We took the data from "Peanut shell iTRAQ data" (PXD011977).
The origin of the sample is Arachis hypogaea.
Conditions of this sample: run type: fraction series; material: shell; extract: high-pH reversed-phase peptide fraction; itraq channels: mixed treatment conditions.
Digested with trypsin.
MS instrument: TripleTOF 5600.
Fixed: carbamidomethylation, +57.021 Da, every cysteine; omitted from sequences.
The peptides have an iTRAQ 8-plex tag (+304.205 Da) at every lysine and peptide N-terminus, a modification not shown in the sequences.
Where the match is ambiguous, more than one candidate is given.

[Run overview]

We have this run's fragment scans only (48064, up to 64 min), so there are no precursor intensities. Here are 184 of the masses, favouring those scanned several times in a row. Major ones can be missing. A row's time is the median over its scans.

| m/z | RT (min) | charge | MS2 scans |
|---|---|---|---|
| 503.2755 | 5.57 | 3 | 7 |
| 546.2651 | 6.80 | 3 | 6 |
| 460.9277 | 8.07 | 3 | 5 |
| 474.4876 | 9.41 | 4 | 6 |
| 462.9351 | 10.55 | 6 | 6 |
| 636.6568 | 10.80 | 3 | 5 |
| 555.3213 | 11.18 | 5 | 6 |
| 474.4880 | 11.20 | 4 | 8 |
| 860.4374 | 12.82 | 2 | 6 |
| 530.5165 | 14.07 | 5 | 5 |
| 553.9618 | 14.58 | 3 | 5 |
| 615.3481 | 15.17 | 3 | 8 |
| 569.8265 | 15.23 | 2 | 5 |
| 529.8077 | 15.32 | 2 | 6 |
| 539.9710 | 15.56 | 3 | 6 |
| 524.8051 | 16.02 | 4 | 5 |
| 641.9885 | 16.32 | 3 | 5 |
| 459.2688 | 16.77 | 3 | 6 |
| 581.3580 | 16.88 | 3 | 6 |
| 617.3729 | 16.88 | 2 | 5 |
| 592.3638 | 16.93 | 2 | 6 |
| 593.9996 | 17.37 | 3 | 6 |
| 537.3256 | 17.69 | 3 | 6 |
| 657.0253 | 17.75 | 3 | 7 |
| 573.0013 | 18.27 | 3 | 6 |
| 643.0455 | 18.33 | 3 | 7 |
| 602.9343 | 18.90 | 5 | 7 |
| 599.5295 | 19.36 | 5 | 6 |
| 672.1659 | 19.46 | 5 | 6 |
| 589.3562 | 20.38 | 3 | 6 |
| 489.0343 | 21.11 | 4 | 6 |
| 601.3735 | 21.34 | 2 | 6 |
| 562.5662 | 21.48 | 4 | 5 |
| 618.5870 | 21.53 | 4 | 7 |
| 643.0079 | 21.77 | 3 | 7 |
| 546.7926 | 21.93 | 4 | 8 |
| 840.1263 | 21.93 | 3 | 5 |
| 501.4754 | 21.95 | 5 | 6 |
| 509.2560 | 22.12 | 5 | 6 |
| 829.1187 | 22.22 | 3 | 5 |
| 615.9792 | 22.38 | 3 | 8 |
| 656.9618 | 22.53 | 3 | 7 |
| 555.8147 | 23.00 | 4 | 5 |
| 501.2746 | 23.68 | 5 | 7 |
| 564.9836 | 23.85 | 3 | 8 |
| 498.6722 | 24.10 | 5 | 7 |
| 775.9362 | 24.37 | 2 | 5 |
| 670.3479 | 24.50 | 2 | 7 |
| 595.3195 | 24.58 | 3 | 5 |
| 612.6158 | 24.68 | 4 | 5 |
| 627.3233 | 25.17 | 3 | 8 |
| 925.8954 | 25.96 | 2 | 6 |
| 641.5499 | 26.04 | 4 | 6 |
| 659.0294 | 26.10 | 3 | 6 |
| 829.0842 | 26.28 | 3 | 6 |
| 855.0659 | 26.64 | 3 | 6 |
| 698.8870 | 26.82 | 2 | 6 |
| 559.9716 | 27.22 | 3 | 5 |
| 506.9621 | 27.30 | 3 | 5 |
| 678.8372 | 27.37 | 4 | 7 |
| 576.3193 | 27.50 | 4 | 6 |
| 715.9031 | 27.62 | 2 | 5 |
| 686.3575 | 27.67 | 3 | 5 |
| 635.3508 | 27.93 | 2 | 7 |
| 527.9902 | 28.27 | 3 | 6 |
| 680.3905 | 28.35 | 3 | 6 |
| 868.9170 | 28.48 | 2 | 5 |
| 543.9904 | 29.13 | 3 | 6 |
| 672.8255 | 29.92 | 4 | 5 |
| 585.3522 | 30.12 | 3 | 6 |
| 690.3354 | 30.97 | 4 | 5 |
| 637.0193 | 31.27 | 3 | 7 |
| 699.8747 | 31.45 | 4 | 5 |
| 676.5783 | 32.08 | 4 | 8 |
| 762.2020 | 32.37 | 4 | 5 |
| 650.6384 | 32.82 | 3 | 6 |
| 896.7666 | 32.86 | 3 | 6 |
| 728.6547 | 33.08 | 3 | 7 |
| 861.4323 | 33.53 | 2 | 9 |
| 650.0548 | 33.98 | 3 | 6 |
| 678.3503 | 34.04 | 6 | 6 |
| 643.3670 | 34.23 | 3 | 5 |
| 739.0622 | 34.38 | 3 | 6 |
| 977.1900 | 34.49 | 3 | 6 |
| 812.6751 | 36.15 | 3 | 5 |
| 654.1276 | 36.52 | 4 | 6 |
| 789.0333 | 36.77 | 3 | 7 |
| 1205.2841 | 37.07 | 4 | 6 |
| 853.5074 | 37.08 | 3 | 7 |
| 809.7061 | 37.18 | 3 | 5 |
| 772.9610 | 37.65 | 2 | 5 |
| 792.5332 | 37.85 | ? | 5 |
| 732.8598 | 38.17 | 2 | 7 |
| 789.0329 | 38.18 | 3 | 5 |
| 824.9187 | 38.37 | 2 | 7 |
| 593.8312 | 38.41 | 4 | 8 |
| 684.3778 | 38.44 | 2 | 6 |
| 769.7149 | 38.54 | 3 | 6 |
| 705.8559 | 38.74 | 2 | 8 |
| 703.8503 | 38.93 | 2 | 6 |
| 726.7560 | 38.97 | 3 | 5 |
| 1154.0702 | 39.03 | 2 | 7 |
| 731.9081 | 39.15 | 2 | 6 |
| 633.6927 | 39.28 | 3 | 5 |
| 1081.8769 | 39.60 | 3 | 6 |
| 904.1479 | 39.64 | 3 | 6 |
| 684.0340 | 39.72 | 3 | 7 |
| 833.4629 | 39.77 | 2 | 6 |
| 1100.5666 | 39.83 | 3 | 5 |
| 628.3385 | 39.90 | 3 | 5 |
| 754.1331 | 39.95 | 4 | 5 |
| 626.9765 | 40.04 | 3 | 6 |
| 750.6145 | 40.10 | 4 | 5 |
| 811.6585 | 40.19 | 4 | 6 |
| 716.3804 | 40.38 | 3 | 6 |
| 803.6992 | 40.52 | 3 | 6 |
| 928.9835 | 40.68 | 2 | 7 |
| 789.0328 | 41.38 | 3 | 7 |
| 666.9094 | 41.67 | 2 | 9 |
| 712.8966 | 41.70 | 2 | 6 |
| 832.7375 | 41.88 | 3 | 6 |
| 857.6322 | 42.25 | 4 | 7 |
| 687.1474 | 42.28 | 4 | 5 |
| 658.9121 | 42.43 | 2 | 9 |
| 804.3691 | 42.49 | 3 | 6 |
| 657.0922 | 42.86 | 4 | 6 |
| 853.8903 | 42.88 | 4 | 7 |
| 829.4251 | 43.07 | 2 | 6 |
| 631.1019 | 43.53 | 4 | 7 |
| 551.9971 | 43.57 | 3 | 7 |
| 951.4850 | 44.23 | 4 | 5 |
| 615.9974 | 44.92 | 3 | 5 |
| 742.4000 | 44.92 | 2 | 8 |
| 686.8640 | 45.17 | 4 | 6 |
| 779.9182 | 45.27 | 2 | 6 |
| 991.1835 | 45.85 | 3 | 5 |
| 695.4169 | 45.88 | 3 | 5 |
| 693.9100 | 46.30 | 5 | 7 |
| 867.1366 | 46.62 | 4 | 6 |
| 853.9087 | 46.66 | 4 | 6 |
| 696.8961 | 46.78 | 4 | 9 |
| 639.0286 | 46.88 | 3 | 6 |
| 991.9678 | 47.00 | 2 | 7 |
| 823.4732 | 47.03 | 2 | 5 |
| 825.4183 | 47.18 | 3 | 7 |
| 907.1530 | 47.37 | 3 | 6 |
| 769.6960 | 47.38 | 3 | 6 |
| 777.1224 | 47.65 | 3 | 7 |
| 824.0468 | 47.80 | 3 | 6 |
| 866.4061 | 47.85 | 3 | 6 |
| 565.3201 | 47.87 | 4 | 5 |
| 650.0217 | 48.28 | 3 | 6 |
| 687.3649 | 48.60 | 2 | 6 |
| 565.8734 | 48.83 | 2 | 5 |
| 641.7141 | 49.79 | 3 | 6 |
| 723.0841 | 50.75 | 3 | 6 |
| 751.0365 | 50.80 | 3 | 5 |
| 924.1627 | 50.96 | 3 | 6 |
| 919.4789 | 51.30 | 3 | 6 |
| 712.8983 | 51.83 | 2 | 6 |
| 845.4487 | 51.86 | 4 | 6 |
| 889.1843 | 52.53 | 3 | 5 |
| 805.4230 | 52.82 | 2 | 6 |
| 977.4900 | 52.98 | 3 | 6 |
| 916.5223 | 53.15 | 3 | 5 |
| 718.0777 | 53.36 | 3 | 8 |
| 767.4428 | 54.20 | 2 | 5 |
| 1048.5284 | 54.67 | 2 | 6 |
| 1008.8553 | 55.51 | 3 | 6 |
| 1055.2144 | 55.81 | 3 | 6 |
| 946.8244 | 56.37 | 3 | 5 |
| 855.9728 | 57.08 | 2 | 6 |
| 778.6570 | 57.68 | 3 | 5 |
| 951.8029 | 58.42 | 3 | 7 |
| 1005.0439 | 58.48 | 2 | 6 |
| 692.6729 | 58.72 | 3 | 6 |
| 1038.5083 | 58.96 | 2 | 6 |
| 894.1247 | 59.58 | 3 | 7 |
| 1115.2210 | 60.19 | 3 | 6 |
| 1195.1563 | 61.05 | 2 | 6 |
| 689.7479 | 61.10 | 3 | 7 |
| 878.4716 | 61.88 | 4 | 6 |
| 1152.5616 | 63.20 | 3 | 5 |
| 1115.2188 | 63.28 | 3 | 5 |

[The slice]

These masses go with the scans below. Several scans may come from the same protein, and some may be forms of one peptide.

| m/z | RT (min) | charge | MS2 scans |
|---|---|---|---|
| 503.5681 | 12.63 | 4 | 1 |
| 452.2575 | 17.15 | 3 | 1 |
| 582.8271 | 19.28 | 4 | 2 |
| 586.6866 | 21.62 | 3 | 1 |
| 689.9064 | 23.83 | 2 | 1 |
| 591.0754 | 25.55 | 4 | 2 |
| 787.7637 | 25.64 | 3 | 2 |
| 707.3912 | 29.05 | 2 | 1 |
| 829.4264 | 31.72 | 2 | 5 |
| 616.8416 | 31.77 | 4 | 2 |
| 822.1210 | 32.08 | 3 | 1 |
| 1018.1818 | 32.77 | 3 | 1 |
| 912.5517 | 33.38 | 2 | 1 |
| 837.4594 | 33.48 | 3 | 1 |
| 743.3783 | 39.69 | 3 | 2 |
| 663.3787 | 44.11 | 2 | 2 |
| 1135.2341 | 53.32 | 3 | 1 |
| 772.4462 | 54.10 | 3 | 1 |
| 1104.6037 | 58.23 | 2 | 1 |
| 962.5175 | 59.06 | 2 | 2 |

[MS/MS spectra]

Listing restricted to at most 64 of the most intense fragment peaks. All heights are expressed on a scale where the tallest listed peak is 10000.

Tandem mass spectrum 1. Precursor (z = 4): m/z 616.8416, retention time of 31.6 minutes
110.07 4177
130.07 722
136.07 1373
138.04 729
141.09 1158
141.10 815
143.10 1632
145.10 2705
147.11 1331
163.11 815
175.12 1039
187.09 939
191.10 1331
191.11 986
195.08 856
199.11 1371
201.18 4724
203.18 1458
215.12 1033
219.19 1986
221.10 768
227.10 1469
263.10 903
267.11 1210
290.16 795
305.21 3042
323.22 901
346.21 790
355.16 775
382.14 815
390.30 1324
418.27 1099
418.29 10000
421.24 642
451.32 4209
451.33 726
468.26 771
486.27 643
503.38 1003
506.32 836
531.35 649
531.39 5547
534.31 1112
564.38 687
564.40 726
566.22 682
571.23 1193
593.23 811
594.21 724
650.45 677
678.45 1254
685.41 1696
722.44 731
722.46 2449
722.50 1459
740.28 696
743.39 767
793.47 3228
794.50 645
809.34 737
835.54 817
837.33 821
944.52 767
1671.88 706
Peptide: LLFDPEQTDEHIGTLK (very strong)
Source protein: Sucrose synthase (Ahy_B06g080596, A0A444YIE4)
Peaks accounted for: 418.29 b1, 531.39 b2, 451.32 y1, 110.07 immonium H, 793.47 b4, 305.21 intact tag, 722.46 y4, 390.30 a1, 678.45 b3, 571.23 internal PEQTD, 503.38 a2, 835.54 y5, 382.14 internal DEH, 355.16 internal PEQ, 564.40 y2, 1671.88 y12, 650.45 a3

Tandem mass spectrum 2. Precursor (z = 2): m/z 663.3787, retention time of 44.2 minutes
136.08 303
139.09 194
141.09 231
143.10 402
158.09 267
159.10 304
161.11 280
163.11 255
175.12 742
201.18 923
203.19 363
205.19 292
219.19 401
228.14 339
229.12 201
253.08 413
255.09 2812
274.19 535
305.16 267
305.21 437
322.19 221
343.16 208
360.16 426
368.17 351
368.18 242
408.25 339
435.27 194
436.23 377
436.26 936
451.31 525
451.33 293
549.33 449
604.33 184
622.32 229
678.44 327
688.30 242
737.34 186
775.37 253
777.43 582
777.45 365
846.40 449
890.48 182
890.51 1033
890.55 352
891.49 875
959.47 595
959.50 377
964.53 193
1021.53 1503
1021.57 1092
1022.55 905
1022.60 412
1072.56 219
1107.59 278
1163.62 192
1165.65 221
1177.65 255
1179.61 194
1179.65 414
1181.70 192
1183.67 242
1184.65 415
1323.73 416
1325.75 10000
Peptide: MLDINLFR (very strong)
Source protein: serine--tRNA ligase (Ahy_A06g027408, A0A445CNK2)
Peaks accounted for: 890.51 y7, 436.26 b1, 891.49 b5, 175.12 y1, 777.43 y6, 549.33 b2, 777.45 b4, 158.09 y1-NH3, 305.16 y2-NH3, 322.19 y2, 435.27 y3

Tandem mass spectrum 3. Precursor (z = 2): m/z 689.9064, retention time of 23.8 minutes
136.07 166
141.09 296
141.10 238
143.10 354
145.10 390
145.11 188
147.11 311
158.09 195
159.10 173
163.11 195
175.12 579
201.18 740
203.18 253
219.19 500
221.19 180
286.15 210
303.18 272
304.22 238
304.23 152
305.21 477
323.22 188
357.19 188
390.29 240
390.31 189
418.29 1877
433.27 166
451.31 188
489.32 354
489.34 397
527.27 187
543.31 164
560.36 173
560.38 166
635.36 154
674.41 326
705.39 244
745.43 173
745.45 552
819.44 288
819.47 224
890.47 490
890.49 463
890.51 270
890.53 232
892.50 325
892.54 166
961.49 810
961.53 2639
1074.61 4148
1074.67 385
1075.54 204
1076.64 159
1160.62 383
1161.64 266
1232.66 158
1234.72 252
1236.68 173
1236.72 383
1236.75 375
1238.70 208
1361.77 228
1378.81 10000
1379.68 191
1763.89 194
Peptide: LAANAFLAQR (very strong)
Source protein: UDP-glucose 6-dehydrogenase (Ahy_A04g017558, A0A445DBF2)
Peaks accounted for: 1378.81 precursor, 961.53 y9, 418.29 b1, 175.12 y1, 745.45 b5, 890.49 y8, 489.34 b2, 674.41 b4, 892.50 b6, 819.44 y7, 303.18 y2, 705.39 y6, 286.15 y2-NH3, 158.09 y1-NH3, 390.31 a1, 357.19 y3-NH3, 560.38 b3, 1076.64 b8

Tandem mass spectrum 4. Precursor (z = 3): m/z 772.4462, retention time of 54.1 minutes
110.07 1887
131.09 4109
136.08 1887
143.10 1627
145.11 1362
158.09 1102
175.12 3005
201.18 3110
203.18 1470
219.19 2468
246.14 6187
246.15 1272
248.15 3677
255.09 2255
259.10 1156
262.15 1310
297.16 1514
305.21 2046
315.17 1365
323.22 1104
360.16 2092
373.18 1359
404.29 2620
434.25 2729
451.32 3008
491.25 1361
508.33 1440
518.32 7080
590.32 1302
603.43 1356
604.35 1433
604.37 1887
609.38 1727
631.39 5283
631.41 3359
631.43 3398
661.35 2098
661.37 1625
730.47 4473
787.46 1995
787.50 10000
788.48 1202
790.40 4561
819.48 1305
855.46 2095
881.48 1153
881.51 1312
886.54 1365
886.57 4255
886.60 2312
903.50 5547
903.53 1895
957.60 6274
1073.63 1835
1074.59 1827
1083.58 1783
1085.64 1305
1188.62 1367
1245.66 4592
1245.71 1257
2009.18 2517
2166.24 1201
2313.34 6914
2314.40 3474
Peptide: VNLVGVAIGN[Deamidated]GIIEAVTQSR (moderate)
Source protein: Serine carboxypeptidase-like (Ahy_B08g094454, A0A444Y8Z3), if the peptide is right
Peaks accounted for: 787.50 b5, 518.32 b2, 957.60 b7, 903.50 y8, 1245.66 y12, 790.40 y7, 730.47 b4, 886.57 b6, 631.41 b3, 175.12 y1, 404.29 b1, 305.21 intact tag, 661.37 y6, 1188.62 y11, 491.25 y4, 373.18 y3-NH3, 262.15 y2, 590.32 y5, 158.09 y1-NH3

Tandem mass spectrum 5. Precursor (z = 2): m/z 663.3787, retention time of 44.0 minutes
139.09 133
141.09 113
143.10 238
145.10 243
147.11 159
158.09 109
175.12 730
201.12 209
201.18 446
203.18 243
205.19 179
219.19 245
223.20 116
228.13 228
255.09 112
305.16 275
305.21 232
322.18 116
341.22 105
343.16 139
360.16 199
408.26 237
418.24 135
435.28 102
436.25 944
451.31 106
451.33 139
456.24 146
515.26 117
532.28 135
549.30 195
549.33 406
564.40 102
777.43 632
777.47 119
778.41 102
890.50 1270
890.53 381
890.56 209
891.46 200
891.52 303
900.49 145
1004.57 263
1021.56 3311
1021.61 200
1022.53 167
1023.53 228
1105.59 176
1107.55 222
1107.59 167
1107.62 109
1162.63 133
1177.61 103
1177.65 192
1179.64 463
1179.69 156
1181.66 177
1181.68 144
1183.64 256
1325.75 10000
Same precursor as scan 2 and at about the same time. The peaks in common include that scan's b1, b2, y1, y2, y6 and y7.
Peptide: MLDINLFR (very strong)
Source protein: serine--tRNA ligase (Ahy_A06g027408, A0A445CNK2)
Peaks accounted for: 890.50 y7, 436.25 b1, 175.12 y1, 777.43 y6, 549.33 b2, 305.16 y2-NH3, 1004.57 b6, 408.26 a1, 305.21 intact tag, 549.30 y4, 532.28 y4-NH3, 418.24 y3-NH3, 322.18 y2, 158.09 y1-NH3

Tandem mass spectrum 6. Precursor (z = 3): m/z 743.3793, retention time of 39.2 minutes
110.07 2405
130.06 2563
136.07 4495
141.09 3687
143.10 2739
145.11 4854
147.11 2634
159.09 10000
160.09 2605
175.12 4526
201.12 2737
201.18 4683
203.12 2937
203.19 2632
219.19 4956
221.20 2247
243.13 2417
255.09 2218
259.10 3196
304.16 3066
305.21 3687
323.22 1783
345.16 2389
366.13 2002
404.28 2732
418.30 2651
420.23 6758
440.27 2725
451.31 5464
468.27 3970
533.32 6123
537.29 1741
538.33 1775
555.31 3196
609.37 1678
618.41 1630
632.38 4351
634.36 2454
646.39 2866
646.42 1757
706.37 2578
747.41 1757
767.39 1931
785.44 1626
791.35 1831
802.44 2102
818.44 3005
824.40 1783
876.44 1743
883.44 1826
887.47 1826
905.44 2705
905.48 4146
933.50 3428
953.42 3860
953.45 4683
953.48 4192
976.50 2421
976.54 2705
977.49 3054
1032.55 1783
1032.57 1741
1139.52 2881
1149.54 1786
Peptide: YSPN[Deamidated]GEWIASADVSGTIR (very strong)
Source protein: Uncharacterized protein (Ahy_A09g042154, A0A445BEX1)
Peaks accounted for: 159.09 immonium W, 953.45 b6, 175.12 y1, 136.07 immonium Y, 632.38 y6, 905.48 y9, 305.21 intact tag, 555.31 b2, 818.44 y8, 1139.52 b7, 634.36 b3-H2O, 976.50 y10, 767.39 b4, 887.47 y9-H2O, 824.40 b5, 747.41 y7, 537.29 b2-H2O

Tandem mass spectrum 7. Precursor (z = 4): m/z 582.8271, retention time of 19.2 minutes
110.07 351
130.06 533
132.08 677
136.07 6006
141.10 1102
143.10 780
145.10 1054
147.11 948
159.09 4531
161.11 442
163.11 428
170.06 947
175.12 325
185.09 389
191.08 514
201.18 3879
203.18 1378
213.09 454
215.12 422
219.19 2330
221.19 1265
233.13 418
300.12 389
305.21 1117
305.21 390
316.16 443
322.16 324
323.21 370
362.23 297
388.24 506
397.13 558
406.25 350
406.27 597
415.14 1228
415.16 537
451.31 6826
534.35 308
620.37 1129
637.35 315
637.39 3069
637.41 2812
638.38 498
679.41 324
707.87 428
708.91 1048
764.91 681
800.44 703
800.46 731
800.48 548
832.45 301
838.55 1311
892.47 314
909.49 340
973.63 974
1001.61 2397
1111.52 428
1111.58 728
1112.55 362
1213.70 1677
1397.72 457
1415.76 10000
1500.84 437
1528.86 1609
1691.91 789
Peptide: TKYPDSDIYWK (very strong)
Source protein: Sucrose synthase (Ahy_B06g080596, A0A444YIE4)
Peaks accounted for: 1415.76 b7, 451.31 y1, 136.07 immonium Y, 159.09 immonium W, 637.39 y2, 1001.61 b3, 1213.70 b5, 1528.86 b8, 838.55 b2, 415.14 internal PDSD, 620.37 y2-NH3, 973.63 a3, 1691.91 b9, 800.46 y3, 406.27 b1, 213.09 internal PD, 305.21 intact tag, 185.09 internal PD-CO, 300.12 internal PDS

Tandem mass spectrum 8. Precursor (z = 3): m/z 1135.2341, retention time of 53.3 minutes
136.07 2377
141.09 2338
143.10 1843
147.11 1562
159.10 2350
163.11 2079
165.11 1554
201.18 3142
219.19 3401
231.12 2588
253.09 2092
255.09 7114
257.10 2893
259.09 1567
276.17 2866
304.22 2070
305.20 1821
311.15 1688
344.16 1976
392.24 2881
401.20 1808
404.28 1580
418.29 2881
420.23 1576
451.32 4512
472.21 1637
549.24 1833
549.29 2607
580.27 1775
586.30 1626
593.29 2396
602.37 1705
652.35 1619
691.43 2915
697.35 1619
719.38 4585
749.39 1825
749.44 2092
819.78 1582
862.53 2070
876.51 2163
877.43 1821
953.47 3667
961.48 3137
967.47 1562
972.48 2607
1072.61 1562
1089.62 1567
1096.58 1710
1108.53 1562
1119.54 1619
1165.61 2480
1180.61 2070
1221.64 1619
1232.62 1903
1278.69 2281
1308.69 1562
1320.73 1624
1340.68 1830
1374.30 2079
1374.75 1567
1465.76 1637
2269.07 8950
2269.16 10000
Peptide: ISSVNAMSALCEATGANIQQVSFAVGTDTR at M+1 (moderate)
Source protein: UDP-glucose 6-dehydrogenase (Ahy_A04g017558, A0A445DBF2), if the peptide is right
Peaks accounted for: 719.38 y7, 953.47 y9, 691.43 b4, 276.17 y2, 1165.61 b9, 1278.69 b10, 876.51 b6, 1180.61 y11, 1119.54 y21²⁺

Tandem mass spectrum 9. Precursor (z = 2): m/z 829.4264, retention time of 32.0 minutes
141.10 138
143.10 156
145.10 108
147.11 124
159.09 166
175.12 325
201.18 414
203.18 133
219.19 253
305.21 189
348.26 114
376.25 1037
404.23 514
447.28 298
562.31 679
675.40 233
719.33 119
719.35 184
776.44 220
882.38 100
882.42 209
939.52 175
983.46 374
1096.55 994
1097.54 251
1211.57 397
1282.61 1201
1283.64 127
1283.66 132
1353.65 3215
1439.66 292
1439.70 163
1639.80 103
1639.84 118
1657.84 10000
Peptide: AADLTYWESAAR (very strong)
Source protein: UDP-glucose 6-dehydrogenase (Ahy_A04g017558, A0A445DBF2)
Peaks accounted for: 1657.84 precursor, 1282.61 y11, 376.25 b1, 1096.55 y9, 562.31 b3, 404.23 y4, 1211.57 y10, 983.46 y8, 175.12 y1, 447.28 b2, 675.40 b4, 776.44 b5, 882.42 y7, 305.21 intact tag, 719.35 y6, 939.52 b6, 159.09 immonium W, 348.26 a1

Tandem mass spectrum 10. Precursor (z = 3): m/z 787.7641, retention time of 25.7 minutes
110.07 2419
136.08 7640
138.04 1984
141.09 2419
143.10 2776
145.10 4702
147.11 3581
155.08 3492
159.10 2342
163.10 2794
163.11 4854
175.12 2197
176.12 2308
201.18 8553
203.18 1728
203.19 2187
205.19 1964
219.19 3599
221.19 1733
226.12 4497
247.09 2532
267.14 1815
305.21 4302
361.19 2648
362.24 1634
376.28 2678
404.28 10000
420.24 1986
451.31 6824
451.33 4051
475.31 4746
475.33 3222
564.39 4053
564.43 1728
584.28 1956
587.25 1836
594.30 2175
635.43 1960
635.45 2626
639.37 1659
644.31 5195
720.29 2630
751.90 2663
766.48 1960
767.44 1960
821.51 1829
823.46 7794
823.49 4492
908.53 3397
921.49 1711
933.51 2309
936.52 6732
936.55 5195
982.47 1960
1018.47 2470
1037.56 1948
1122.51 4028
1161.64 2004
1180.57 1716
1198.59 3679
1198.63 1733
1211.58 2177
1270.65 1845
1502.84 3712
Peptide: VAYQGLPGAYSEDAALK (very strong)
Source protein: Arogenate dehydratase (Ahy_B01g055968, A0A445AXN8)
Peaks accounted for: 404.28 b1, 823.46 b5, 136.08 immonium Y, 451.31 y1, 936.55 b6, 475.31 b2, 226.12 internal PGA, 564.39 y2, 376.28 a1, 635.45 y3, 933.51 y6-NH3, 1161.64 b9, 821.51 y5

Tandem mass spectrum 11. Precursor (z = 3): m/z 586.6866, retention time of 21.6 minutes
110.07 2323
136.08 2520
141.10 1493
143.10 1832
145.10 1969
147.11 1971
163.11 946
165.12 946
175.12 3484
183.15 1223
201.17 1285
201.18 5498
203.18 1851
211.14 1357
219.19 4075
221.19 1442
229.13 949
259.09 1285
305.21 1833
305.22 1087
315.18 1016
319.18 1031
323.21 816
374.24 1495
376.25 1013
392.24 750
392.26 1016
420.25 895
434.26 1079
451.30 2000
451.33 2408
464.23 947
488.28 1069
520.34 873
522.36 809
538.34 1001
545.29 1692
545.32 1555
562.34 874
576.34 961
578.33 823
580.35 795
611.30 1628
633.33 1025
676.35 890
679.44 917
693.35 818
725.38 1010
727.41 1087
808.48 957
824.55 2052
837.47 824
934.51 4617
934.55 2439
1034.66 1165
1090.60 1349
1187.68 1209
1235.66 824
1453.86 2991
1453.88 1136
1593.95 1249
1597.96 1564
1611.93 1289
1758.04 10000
Peptide: SKPIIFSMAR (strong)
Source protein: Sucrose synthase (Ahy_B06g080596, A0A444YIE4)
Peaks accounted for: 934.51 y8, 175.12 y1, 824.55 b2, 305.21 intact tag, 611.30 y5, 1034.66 b4, 229.13 y2-NH3, 464.23 y4, 837.47 y7

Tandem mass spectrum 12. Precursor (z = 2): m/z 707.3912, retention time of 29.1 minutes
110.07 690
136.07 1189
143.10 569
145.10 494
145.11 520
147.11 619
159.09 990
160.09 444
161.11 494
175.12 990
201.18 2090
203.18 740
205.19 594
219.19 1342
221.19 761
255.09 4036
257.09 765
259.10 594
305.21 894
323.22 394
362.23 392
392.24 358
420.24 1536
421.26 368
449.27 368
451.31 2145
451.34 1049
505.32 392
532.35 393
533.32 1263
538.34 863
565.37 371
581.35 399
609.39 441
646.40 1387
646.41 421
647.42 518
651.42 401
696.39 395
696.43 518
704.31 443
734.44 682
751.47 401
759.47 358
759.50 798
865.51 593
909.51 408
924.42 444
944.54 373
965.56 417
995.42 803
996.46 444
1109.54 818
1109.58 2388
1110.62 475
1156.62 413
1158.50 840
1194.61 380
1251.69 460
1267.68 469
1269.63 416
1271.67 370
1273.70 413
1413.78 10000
Peptide: GSWFSGTVIR (weak)
Source protein: Agenet domain-containing protein (Ahy_B09g096273, A0A444XJI9), if the peptide is right
Peaks accounted for: 1413.78 precursor, 159.09 immonium W, 175.12 y1, 362.23 b1, 449.27 b2

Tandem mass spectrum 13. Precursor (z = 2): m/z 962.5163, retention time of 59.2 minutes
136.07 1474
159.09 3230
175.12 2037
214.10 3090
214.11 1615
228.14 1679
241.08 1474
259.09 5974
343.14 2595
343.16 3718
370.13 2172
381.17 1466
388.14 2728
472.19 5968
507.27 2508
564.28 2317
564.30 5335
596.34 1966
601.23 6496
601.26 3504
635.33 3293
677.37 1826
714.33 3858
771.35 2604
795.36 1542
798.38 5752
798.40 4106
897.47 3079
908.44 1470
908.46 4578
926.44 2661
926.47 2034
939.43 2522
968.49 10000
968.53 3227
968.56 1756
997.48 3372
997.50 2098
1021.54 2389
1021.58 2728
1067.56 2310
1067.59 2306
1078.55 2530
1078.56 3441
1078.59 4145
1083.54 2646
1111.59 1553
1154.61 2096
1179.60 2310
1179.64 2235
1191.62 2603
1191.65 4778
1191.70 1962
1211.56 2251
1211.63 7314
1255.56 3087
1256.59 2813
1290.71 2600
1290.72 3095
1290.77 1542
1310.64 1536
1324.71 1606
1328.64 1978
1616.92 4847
Peptide: SDSNSLLGLVLNVTST (moderate)
Source protein: mannosyl-glycoprotein endo-beta-N-acetylglucosaminidase (Ahy_B07g088062, A0A444YDK8), if the peptide is right
Peaks accounted for: 1616.92 b13, 1191.65 b9, 908.46 b6, 1078.56 b8, 1290.72 b10, 507.27 b2, 1021.54 b7, 795.36 b5

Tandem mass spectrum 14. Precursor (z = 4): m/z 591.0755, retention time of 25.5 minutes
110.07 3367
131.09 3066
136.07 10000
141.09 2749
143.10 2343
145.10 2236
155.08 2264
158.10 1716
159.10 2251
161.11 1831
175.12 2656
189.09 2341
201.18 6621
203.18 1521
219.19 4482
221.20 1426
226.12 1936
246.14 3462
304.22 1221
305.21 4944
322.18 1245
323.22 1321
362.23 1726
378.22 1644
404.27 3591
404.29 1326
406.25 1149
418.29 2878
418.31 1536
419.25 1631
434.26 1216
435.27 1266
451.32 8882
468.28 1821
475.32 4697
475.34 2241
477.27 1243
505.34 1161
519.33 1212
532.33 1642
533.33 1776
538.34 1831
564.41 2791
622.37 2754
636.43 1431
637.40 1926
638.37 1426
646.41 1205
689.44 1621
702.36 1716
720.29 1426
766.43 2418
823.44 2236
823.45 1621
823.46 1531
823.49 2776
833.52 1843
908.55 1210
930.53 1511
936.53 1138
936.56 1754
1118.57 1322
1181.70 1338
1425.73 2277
The same neutral mass as scan 10, in a different charge state and at about the same time. The peaks in common include scan 10's b2, b5, b6, y1 and y2.
Peptide: VAYQGLPGAYSEDAALK (strong)
Source protein: Arogenate dehydratase (Ahy_B01g055968, A0A445AXN8)
Peaks accounted for: 136.07 immonium Y, 451.32 y1, 305.21 intact tag, 475.32 b2, 564.41 y2, 766.43 b4, 1425.73 y11, 226.12 internal PGA, 936.56 b6, 823.46 b5, 638.37 b3, 908.55 a6

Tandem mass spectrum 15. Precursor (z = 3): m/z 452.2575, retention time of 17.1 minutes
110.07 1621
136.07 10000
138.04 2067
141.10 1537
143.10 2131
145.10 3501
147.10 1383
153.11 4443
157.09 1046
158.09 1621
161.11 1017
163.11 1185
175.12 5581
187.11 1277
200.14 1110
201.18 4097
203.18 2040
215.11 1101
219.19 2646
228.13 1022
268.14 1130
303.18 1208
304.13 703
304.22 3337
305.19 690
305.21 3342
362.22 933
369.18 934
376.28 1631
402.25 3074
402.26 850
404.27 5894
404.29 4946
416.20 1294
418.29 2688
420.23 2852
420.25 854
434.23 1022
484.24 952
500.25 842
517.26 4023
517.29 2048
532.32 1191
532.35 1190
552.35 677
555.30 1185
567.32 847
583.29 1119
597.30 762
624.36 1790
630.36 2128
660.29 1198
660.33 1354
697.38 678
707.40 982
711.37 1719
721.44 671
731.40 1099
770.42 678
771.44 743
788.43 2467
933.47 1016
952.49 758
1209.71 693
Peptide: VYGTLDVQR (very strong)
Source protein: Endoplasmic reticulum vesicle transporter C-terminal domain-containing protein (Ahy_A07g030993, A0A445C2I0)
Peaks accounted for: 136.07 immonium Y, 175.12 y1, 517.26 y4, 305.21 intact tag, 402.25 y3, 788.43 y7, 630.36 y5, 624.36 b3, 158.09 y1-NH3, 303.18 y2, 731.40 y6, 933.47 y8-H2O, 707.40 b4-H2O, 500.25 y4-NH3, 770.42 y7-H2O

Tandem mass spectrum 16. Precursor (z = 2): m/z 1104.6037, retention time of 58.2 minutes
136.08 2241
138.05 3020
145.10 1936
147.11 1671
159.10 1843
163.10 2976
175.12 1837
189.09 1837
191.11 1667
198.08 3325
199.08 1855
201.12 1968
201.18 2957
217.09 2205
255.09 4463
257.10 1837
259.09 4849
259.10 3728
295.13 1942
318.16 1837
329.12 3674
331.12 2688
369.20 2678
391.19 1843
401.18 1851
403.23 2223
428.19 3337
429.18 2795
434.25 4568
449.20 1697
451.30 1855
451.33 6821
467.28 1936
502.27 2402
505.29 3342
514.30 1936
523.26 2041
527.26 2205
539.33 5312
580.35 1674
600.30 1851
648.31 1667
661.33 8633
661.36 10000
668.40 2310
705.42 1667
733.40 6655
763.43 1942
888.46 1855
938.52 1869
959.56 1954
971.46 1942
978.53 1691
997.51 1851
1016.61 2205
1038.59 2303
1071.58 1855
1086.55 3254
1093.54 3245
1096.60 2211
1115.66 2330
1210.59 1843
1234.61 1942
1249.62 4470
Peptide: EAVELLGVLGFDPNFGAR (moderate)
Source protein: Clp R domain-containing protein (Ahy_B10g104581, A0A444X5V2), if the peptide is right
Peaks accounted for: 661.33 y6, 733.40 b4, 434.25 b1, 1249.62 y12, 505.29 b2, 1093.54 y10, 1115.66 b8, 1016.61 b7, 959.56 b6, 175.12 y1

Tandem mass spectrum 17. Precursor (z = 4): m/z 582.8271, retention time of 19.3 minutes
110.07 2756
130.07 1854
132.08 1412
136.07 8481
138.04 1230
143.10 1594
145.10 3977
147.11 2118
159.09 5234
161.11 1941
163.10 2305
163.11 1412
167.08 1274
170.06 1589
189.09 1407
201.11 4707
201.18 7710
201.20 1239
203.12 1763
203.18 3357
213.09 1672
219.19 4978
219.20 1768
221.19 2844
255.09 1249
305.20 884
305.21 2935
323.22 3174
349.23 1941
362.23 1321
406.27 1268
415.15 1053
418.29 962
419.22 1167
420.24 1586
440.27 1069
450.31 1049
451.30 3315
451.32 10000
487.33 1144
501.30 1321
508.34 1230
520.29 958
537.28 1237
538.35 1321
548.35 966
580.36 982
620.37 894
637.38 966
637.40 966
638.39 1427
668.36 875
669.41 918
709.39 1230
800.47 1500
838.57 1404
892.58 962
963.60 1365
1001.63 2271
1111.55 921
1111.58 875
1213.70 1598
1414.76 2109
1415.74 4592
Same precursor as scan 7 and at about the same time. Shared peaks include scan 7's b1, b2, b3, b5, b7, y1, y2 and y3.
Peptide: TKYPDSDIYWK (very strong)
Source protein: Sucrose synthase (Ahy_B06g080596, A0A444YIE4)
Peaks accounted for: 451.32 y1, 136.07 immonium Y, 159.09 immonium W, 1415.74 b7, 305.21 intact tag, 1001.63 b3, 1213.70 b5, 800.47 y3, 838.57 b2, 406.27 b1, 415.15 internal PDSD, 637.40 y2, 620.37 y2-NH3

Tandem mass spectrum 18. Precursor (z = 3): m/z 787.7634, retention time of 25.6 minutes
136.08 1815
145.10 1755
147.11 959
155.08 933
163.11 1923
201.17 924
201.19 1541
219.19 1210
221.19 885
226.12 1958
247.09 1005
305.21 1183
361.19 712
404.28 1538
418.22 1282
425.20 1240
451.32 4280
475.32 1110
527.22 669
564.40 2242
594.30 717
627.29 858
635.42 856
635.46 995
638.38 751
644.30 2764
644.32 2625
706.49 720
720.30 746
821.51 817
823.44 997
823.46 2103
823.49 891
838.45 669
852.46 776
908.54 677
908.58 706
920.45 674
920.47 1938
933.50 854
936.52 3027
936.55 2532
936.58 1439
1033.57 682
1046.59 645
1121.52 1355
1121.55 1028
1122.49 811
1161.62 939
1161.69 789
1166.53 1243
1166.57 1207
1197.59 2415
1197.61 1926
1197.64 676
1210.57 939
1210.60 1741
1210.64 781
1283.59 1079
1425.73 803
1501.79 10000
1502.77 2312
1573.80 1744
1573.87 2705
Same precursor as scan 10 and at about the same time. Shared peaks include that scan's b1, b2, b5, b6, y1, y2 and y5.
Peptide: VAYQGLPGAYSEDAALK (very strong)
Source protein: Arogenate dehydratase (Ahy_B01g055968, A0A445AXN8)
Peaks accounted for: 451.32 y1, 936.55 b6, 564.40 y2, 823.46 b5, 226.12 internal PGA, 136.08 immonium Y, 404.28 b1, 305.21 intact tag, 475.32 b2, 933.50 y6-NH3, 821.51 y5, 1425.73 y11, 638.38 b3

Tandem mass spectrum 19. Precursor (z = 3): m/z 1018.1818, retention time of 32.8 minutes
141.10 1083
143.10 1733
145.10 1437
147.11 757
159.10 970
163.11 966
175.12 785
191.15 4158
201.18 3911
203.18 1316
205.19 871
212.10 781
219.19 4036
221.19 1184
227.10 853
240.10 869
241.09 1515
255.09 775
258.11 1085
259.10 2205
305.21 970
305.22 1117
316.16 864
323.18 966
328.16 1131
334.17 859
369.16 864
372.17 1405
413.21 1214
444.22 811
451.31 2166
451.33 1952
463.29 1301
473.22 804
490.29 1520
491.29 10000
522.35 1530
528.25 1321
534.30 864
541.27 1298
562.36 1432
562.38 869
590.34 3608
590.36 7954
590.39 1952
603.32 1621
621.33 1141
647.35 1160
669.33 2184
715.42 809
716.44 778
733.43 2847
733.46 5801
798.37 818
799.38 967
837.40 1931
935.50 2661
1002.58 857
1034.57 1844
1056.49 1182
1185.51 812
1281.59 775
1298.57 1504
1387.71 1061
Peptide: WVPPFAQQEQEENMVSDPNAK (strong)
Source protein: Agenet domain-containing protein (Ahy_B09g096273, A0A444XJI9)
Peaks accounted for: 491.29 b1, 590.36 b2, 733.46 y4, 935.50 y6, 669.33 internal PPFAQQ, 451.31 y1, 1034.57 y7, 522.35 y2, 562.36 a2, 463.29 a1, 541.27 internal PPFAQ, 413.21 internal PPFA, 328.16 internal AQQ, 1387.71 b9, 1002.58 b6, 444.22 internal PFAQ

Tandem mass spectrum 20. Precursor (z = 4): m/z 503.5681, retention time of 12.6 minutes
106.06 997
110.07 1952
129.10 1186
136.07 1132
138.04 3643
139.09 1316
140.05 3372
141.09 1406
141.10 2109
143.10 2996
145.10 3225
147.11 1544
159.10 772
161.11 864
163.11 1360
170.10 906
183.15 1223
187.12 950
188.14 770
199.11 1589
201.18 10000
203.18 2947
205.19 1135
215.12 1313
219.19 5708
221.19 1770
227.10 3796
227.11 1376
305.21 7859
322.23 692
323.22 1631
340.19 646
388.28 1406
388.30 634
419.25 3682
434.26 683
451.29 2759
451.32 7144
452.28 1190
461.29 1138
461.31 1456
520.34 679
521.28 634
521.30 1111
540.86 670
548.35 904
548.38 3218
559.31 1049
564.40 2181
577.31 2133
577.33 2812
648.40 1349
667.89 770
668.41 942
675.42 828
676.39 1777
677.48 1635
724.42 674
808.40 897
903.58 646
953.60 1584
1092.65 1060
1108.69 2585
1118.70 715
Peptide: NTGVKPEILK (very strong)
Source protein: 2-oxoglutarate dehydrogenase, mitochondrial (Ahy_A04g017206, A0A445DAD3)
Peaks accounted for: 451.32 y1, 419.25 b1, 577.33 b3, 1108.69 b5, 564.40 y2, 676.39 b4, 677.48 y3, 648.40 a4, 559.31 b3-H2O, 667.89 b7²⁺, 903.58 y5

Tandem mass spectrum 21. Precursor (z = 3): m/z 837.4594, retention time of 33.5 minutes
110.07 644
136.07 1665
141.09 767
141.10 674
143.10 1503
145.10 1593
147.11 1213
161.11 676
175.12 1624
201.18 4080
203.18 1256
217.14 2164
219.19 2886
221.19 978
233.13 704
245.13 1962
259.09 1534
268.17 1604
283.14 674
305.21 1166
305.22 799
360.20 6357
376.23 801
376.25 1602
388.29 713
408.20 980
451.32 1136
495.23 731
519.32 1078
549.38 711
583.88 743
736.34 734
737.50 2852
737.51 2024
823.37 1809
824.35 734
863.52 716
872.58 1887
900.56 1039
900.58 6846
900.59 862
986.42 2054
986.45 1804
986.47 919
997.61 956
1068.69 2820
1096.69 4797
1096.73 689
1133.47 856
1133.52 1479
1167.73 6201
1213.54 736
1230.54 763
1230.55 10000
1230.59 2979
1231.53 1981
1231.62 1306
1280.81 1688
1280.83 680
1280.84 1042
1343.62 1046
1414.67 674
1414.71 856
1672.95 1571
Peptide: KYPVALPFYSNFDQGR (very strong)
Source protein: mannosyl-glycoprotein endo-beta-N-acetylglucosaminidase (Ahy_B07g088062, A0A444YDK8)
Peaks accounted for: 1230.55 y10, 900.58 b2, 360.20 y3, 1167.73 b5, 1096.69 b4, 217.14 internal PF-CO, 986.42 y8, 737.51 b1, 245.13 internal PF, 872.58 a2, 823.37 y7, 1280.81 b6, 136.07 immonium Y, 175.12 y1, 268.17 internal PVA, 1133.52 y9, 305.21 intact tag, 1343.62 y11, 1213.54 y10-NH3, 736.34 y6, 1414.67 y12

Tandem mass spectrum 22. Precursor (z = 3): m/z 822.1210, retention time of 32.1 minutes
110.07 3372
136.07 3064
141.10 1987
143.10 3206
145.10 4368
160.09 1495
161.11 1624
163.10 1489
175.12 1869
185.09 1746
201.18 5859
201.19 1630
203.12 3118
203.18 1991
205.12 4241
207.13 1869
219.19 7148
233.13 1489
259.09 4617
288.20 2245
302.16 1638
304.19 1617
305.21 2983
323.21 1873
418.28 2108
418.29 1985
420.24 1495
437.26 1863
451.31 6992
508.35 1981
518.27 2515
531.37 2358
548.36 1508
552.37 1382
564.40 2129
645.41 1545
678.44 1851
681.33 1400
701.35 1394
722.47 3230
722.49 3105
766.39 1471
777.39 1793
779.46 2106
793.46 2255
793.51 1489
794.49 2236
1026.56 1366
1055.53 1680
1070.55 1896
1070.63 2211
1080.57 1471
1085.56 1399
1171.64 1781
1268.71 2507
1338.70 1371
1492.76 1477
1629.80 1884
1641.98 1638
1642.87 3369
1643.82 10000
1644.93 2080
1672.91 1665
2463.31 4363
Same neutral mass as scan 1, at another charge and at about the same time. The peaks in common include scan 1's b1, b2, b3, b4, y1, y2 and y4.
Peptide: LLFDPEQTDEHIGTLK (very strong)
Source protein: Sucrose synthase (Ahy_B06g080596, A0A444YIE4)
Peaks accounted for: 451.31 y1, 110.07 immonium H, 722.47 y4, 305.21 intact tag, 531.37 b2, 793.46 b4, 564.40 y2, 418.28 y5²⁺, 418.29 b1, 1629.80 b11, 678.44 b3, 1492.76 b10

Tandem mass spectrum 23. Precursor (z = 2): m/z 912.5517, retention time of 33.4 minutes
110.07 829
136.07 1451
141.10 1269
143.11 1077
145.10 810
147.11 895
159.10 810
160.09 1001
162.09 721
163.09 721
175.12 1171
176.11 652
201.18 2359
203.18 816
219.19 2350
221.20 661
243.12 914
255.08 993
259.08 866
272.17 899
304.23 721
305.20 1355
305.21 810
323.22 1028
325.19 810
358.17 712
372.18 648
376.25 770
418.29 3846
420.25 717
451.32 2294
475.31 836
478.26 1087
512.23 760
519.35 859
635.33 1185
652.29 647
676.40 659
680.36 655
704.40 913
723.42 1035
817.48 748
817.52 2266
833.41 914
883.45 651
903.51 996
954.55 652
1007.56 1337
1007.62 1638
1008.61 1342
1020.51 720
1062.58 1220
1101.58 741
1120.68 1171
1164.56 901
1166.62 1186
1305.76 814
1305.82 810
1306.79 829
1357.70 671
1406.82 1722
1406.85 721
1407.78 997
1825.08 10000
Peptide: LTGQIPVQIGQLPR (strong)
Source protein: Protein kinase domain-containing protein (Ahy_B04g073585, A0A444ZQR4)
Peaks accounted for: 418.29 b1, 817.52 b5, 1406.82 y13, 1007.62 y9, 175.12 y1, 1120.68 y10, 272.17 y2, 519.35 b2, 1305.76 y12, 305.21 intact tag

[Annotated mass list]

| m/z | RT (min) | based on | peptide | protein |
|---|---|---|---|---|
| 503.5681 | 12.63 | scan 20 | NTGVKPEILK | 2-oxoglutarate dehydrogenase, mitochondrial (A0A445DAD3) |
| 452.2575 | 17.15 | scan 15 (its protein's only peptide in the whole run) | VYGTLDVQR | Endoplasmic reticulum vesicle transporter C-terminal domain-containing protein (A0A445C2I0) (rests on one peptide) |
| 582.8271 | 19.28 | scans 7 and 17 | TKYPDSDIYWK | Sucrose synthase (A0A444YIE4) |
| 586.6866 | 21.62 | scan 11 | SKPIIFSMAR | Sucrose synthase (A0A444YIE4) |
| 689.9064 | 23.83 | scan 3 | LAANAFLAQR | UDP-glucose 6-dehydrogenase (A0A445DBF2) |
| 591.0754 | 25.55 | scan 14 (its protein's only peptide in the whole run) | VAYQGLPGAYSEDAALK | Arogenate dehydratase (A0A445AXN8) (rests on one peptide) |
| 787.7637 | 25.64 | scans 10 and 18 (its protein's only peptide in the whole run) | VAYQGLPGAYSEDAALK | Arogenate dehydratase (A0A445AXN8) (rests on one peptide) |
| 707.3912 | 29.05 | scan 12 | GSWFSGTVIR (uncertain) | Agenet domain-containing protein (A0A444XJI9), if the peptide is right |
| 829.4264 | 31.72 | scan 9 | AADLTYWESAAR | UDP-glucose 6-dehydrogenase (A0A445DBF2) |
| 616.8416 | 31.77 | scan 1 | LLFDPEQTDEHIGTLK | Sucrose synthase (A0A444YIE4) |
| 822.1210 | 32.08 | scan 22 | LLFDPEQTDEHIGTLK | Sucrose synthase (A0A444YIE4) |
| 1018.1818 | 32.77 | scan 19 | WVPPFAQQEQEENMVSDPNAK | Agenet domain-containing protein (A0A444XJI9) |
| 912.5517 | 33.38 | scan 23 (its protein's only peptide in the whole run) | LTGQIPVQIGQLPR | Protein kinase domain-containing protein (A0A444ZQR4) (rests on one peptide) |
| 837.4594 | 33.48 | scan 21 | KYPVALPFYSNFDQGR | mannosyl-glycoprotein endo-beta-N-acetylglucosaminidase (A0A444YDK8) |
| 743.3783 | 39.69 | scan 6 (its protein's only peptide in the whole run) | YSPN[Deamidated]GEWIASADVSGTIR | Uncharacterized protein (A0A445BEX1) (rests on one peptide) |
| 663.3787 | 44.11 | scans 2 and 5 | MLDINLFR | serine--tRNA ligase (A0A445CNK2) |
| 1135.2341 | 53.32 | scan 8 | ISSVNAMSALCEATGANIQQVSFAVGTDTR at M+1 (uncertain) | UDP-glucose 6-dehydrogenase (A0A445DBF2), if the peptide is right |
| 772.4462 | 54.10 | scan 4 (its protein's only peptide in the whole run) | VNLVGVAIGN[Deamidated]GIIEAVTQSR (uncertain) | Serine carboxypeptidase-like (A0A444Y8Z3), if the peptide is right (rests on one peptide) |
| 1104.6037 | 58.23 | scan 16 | EAVELLGVLGFDPNFGAR (uncertain) | Clp R domain-containing protein (A0A444X5V2), if the peptide is right |
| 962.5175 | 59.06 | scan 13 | SDSNSLLGLVLNVTST (uncertain) | mannosyl-glycoprotein endo-beta-N-acetylglucosaminidase (A0A444YDK8), if the peptide is right |

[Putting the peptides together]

- Scans 1, 7, 11, 17 and 22: 3 peptides of Sucrose synthase (Ahy_B06g080596, A0A444YIE4). These scans cover residues 444-454, 554-569 and 572-581 of its 813 residues.
- Scans 3 and 9: 2 peptides of UDP-glucose 6-dehydrogenase (Ahy_A04g017558, A0A445DBF2). These scans cover residues 110-121 and 227-236 of its 491 residues. Scan 8 may belong here too.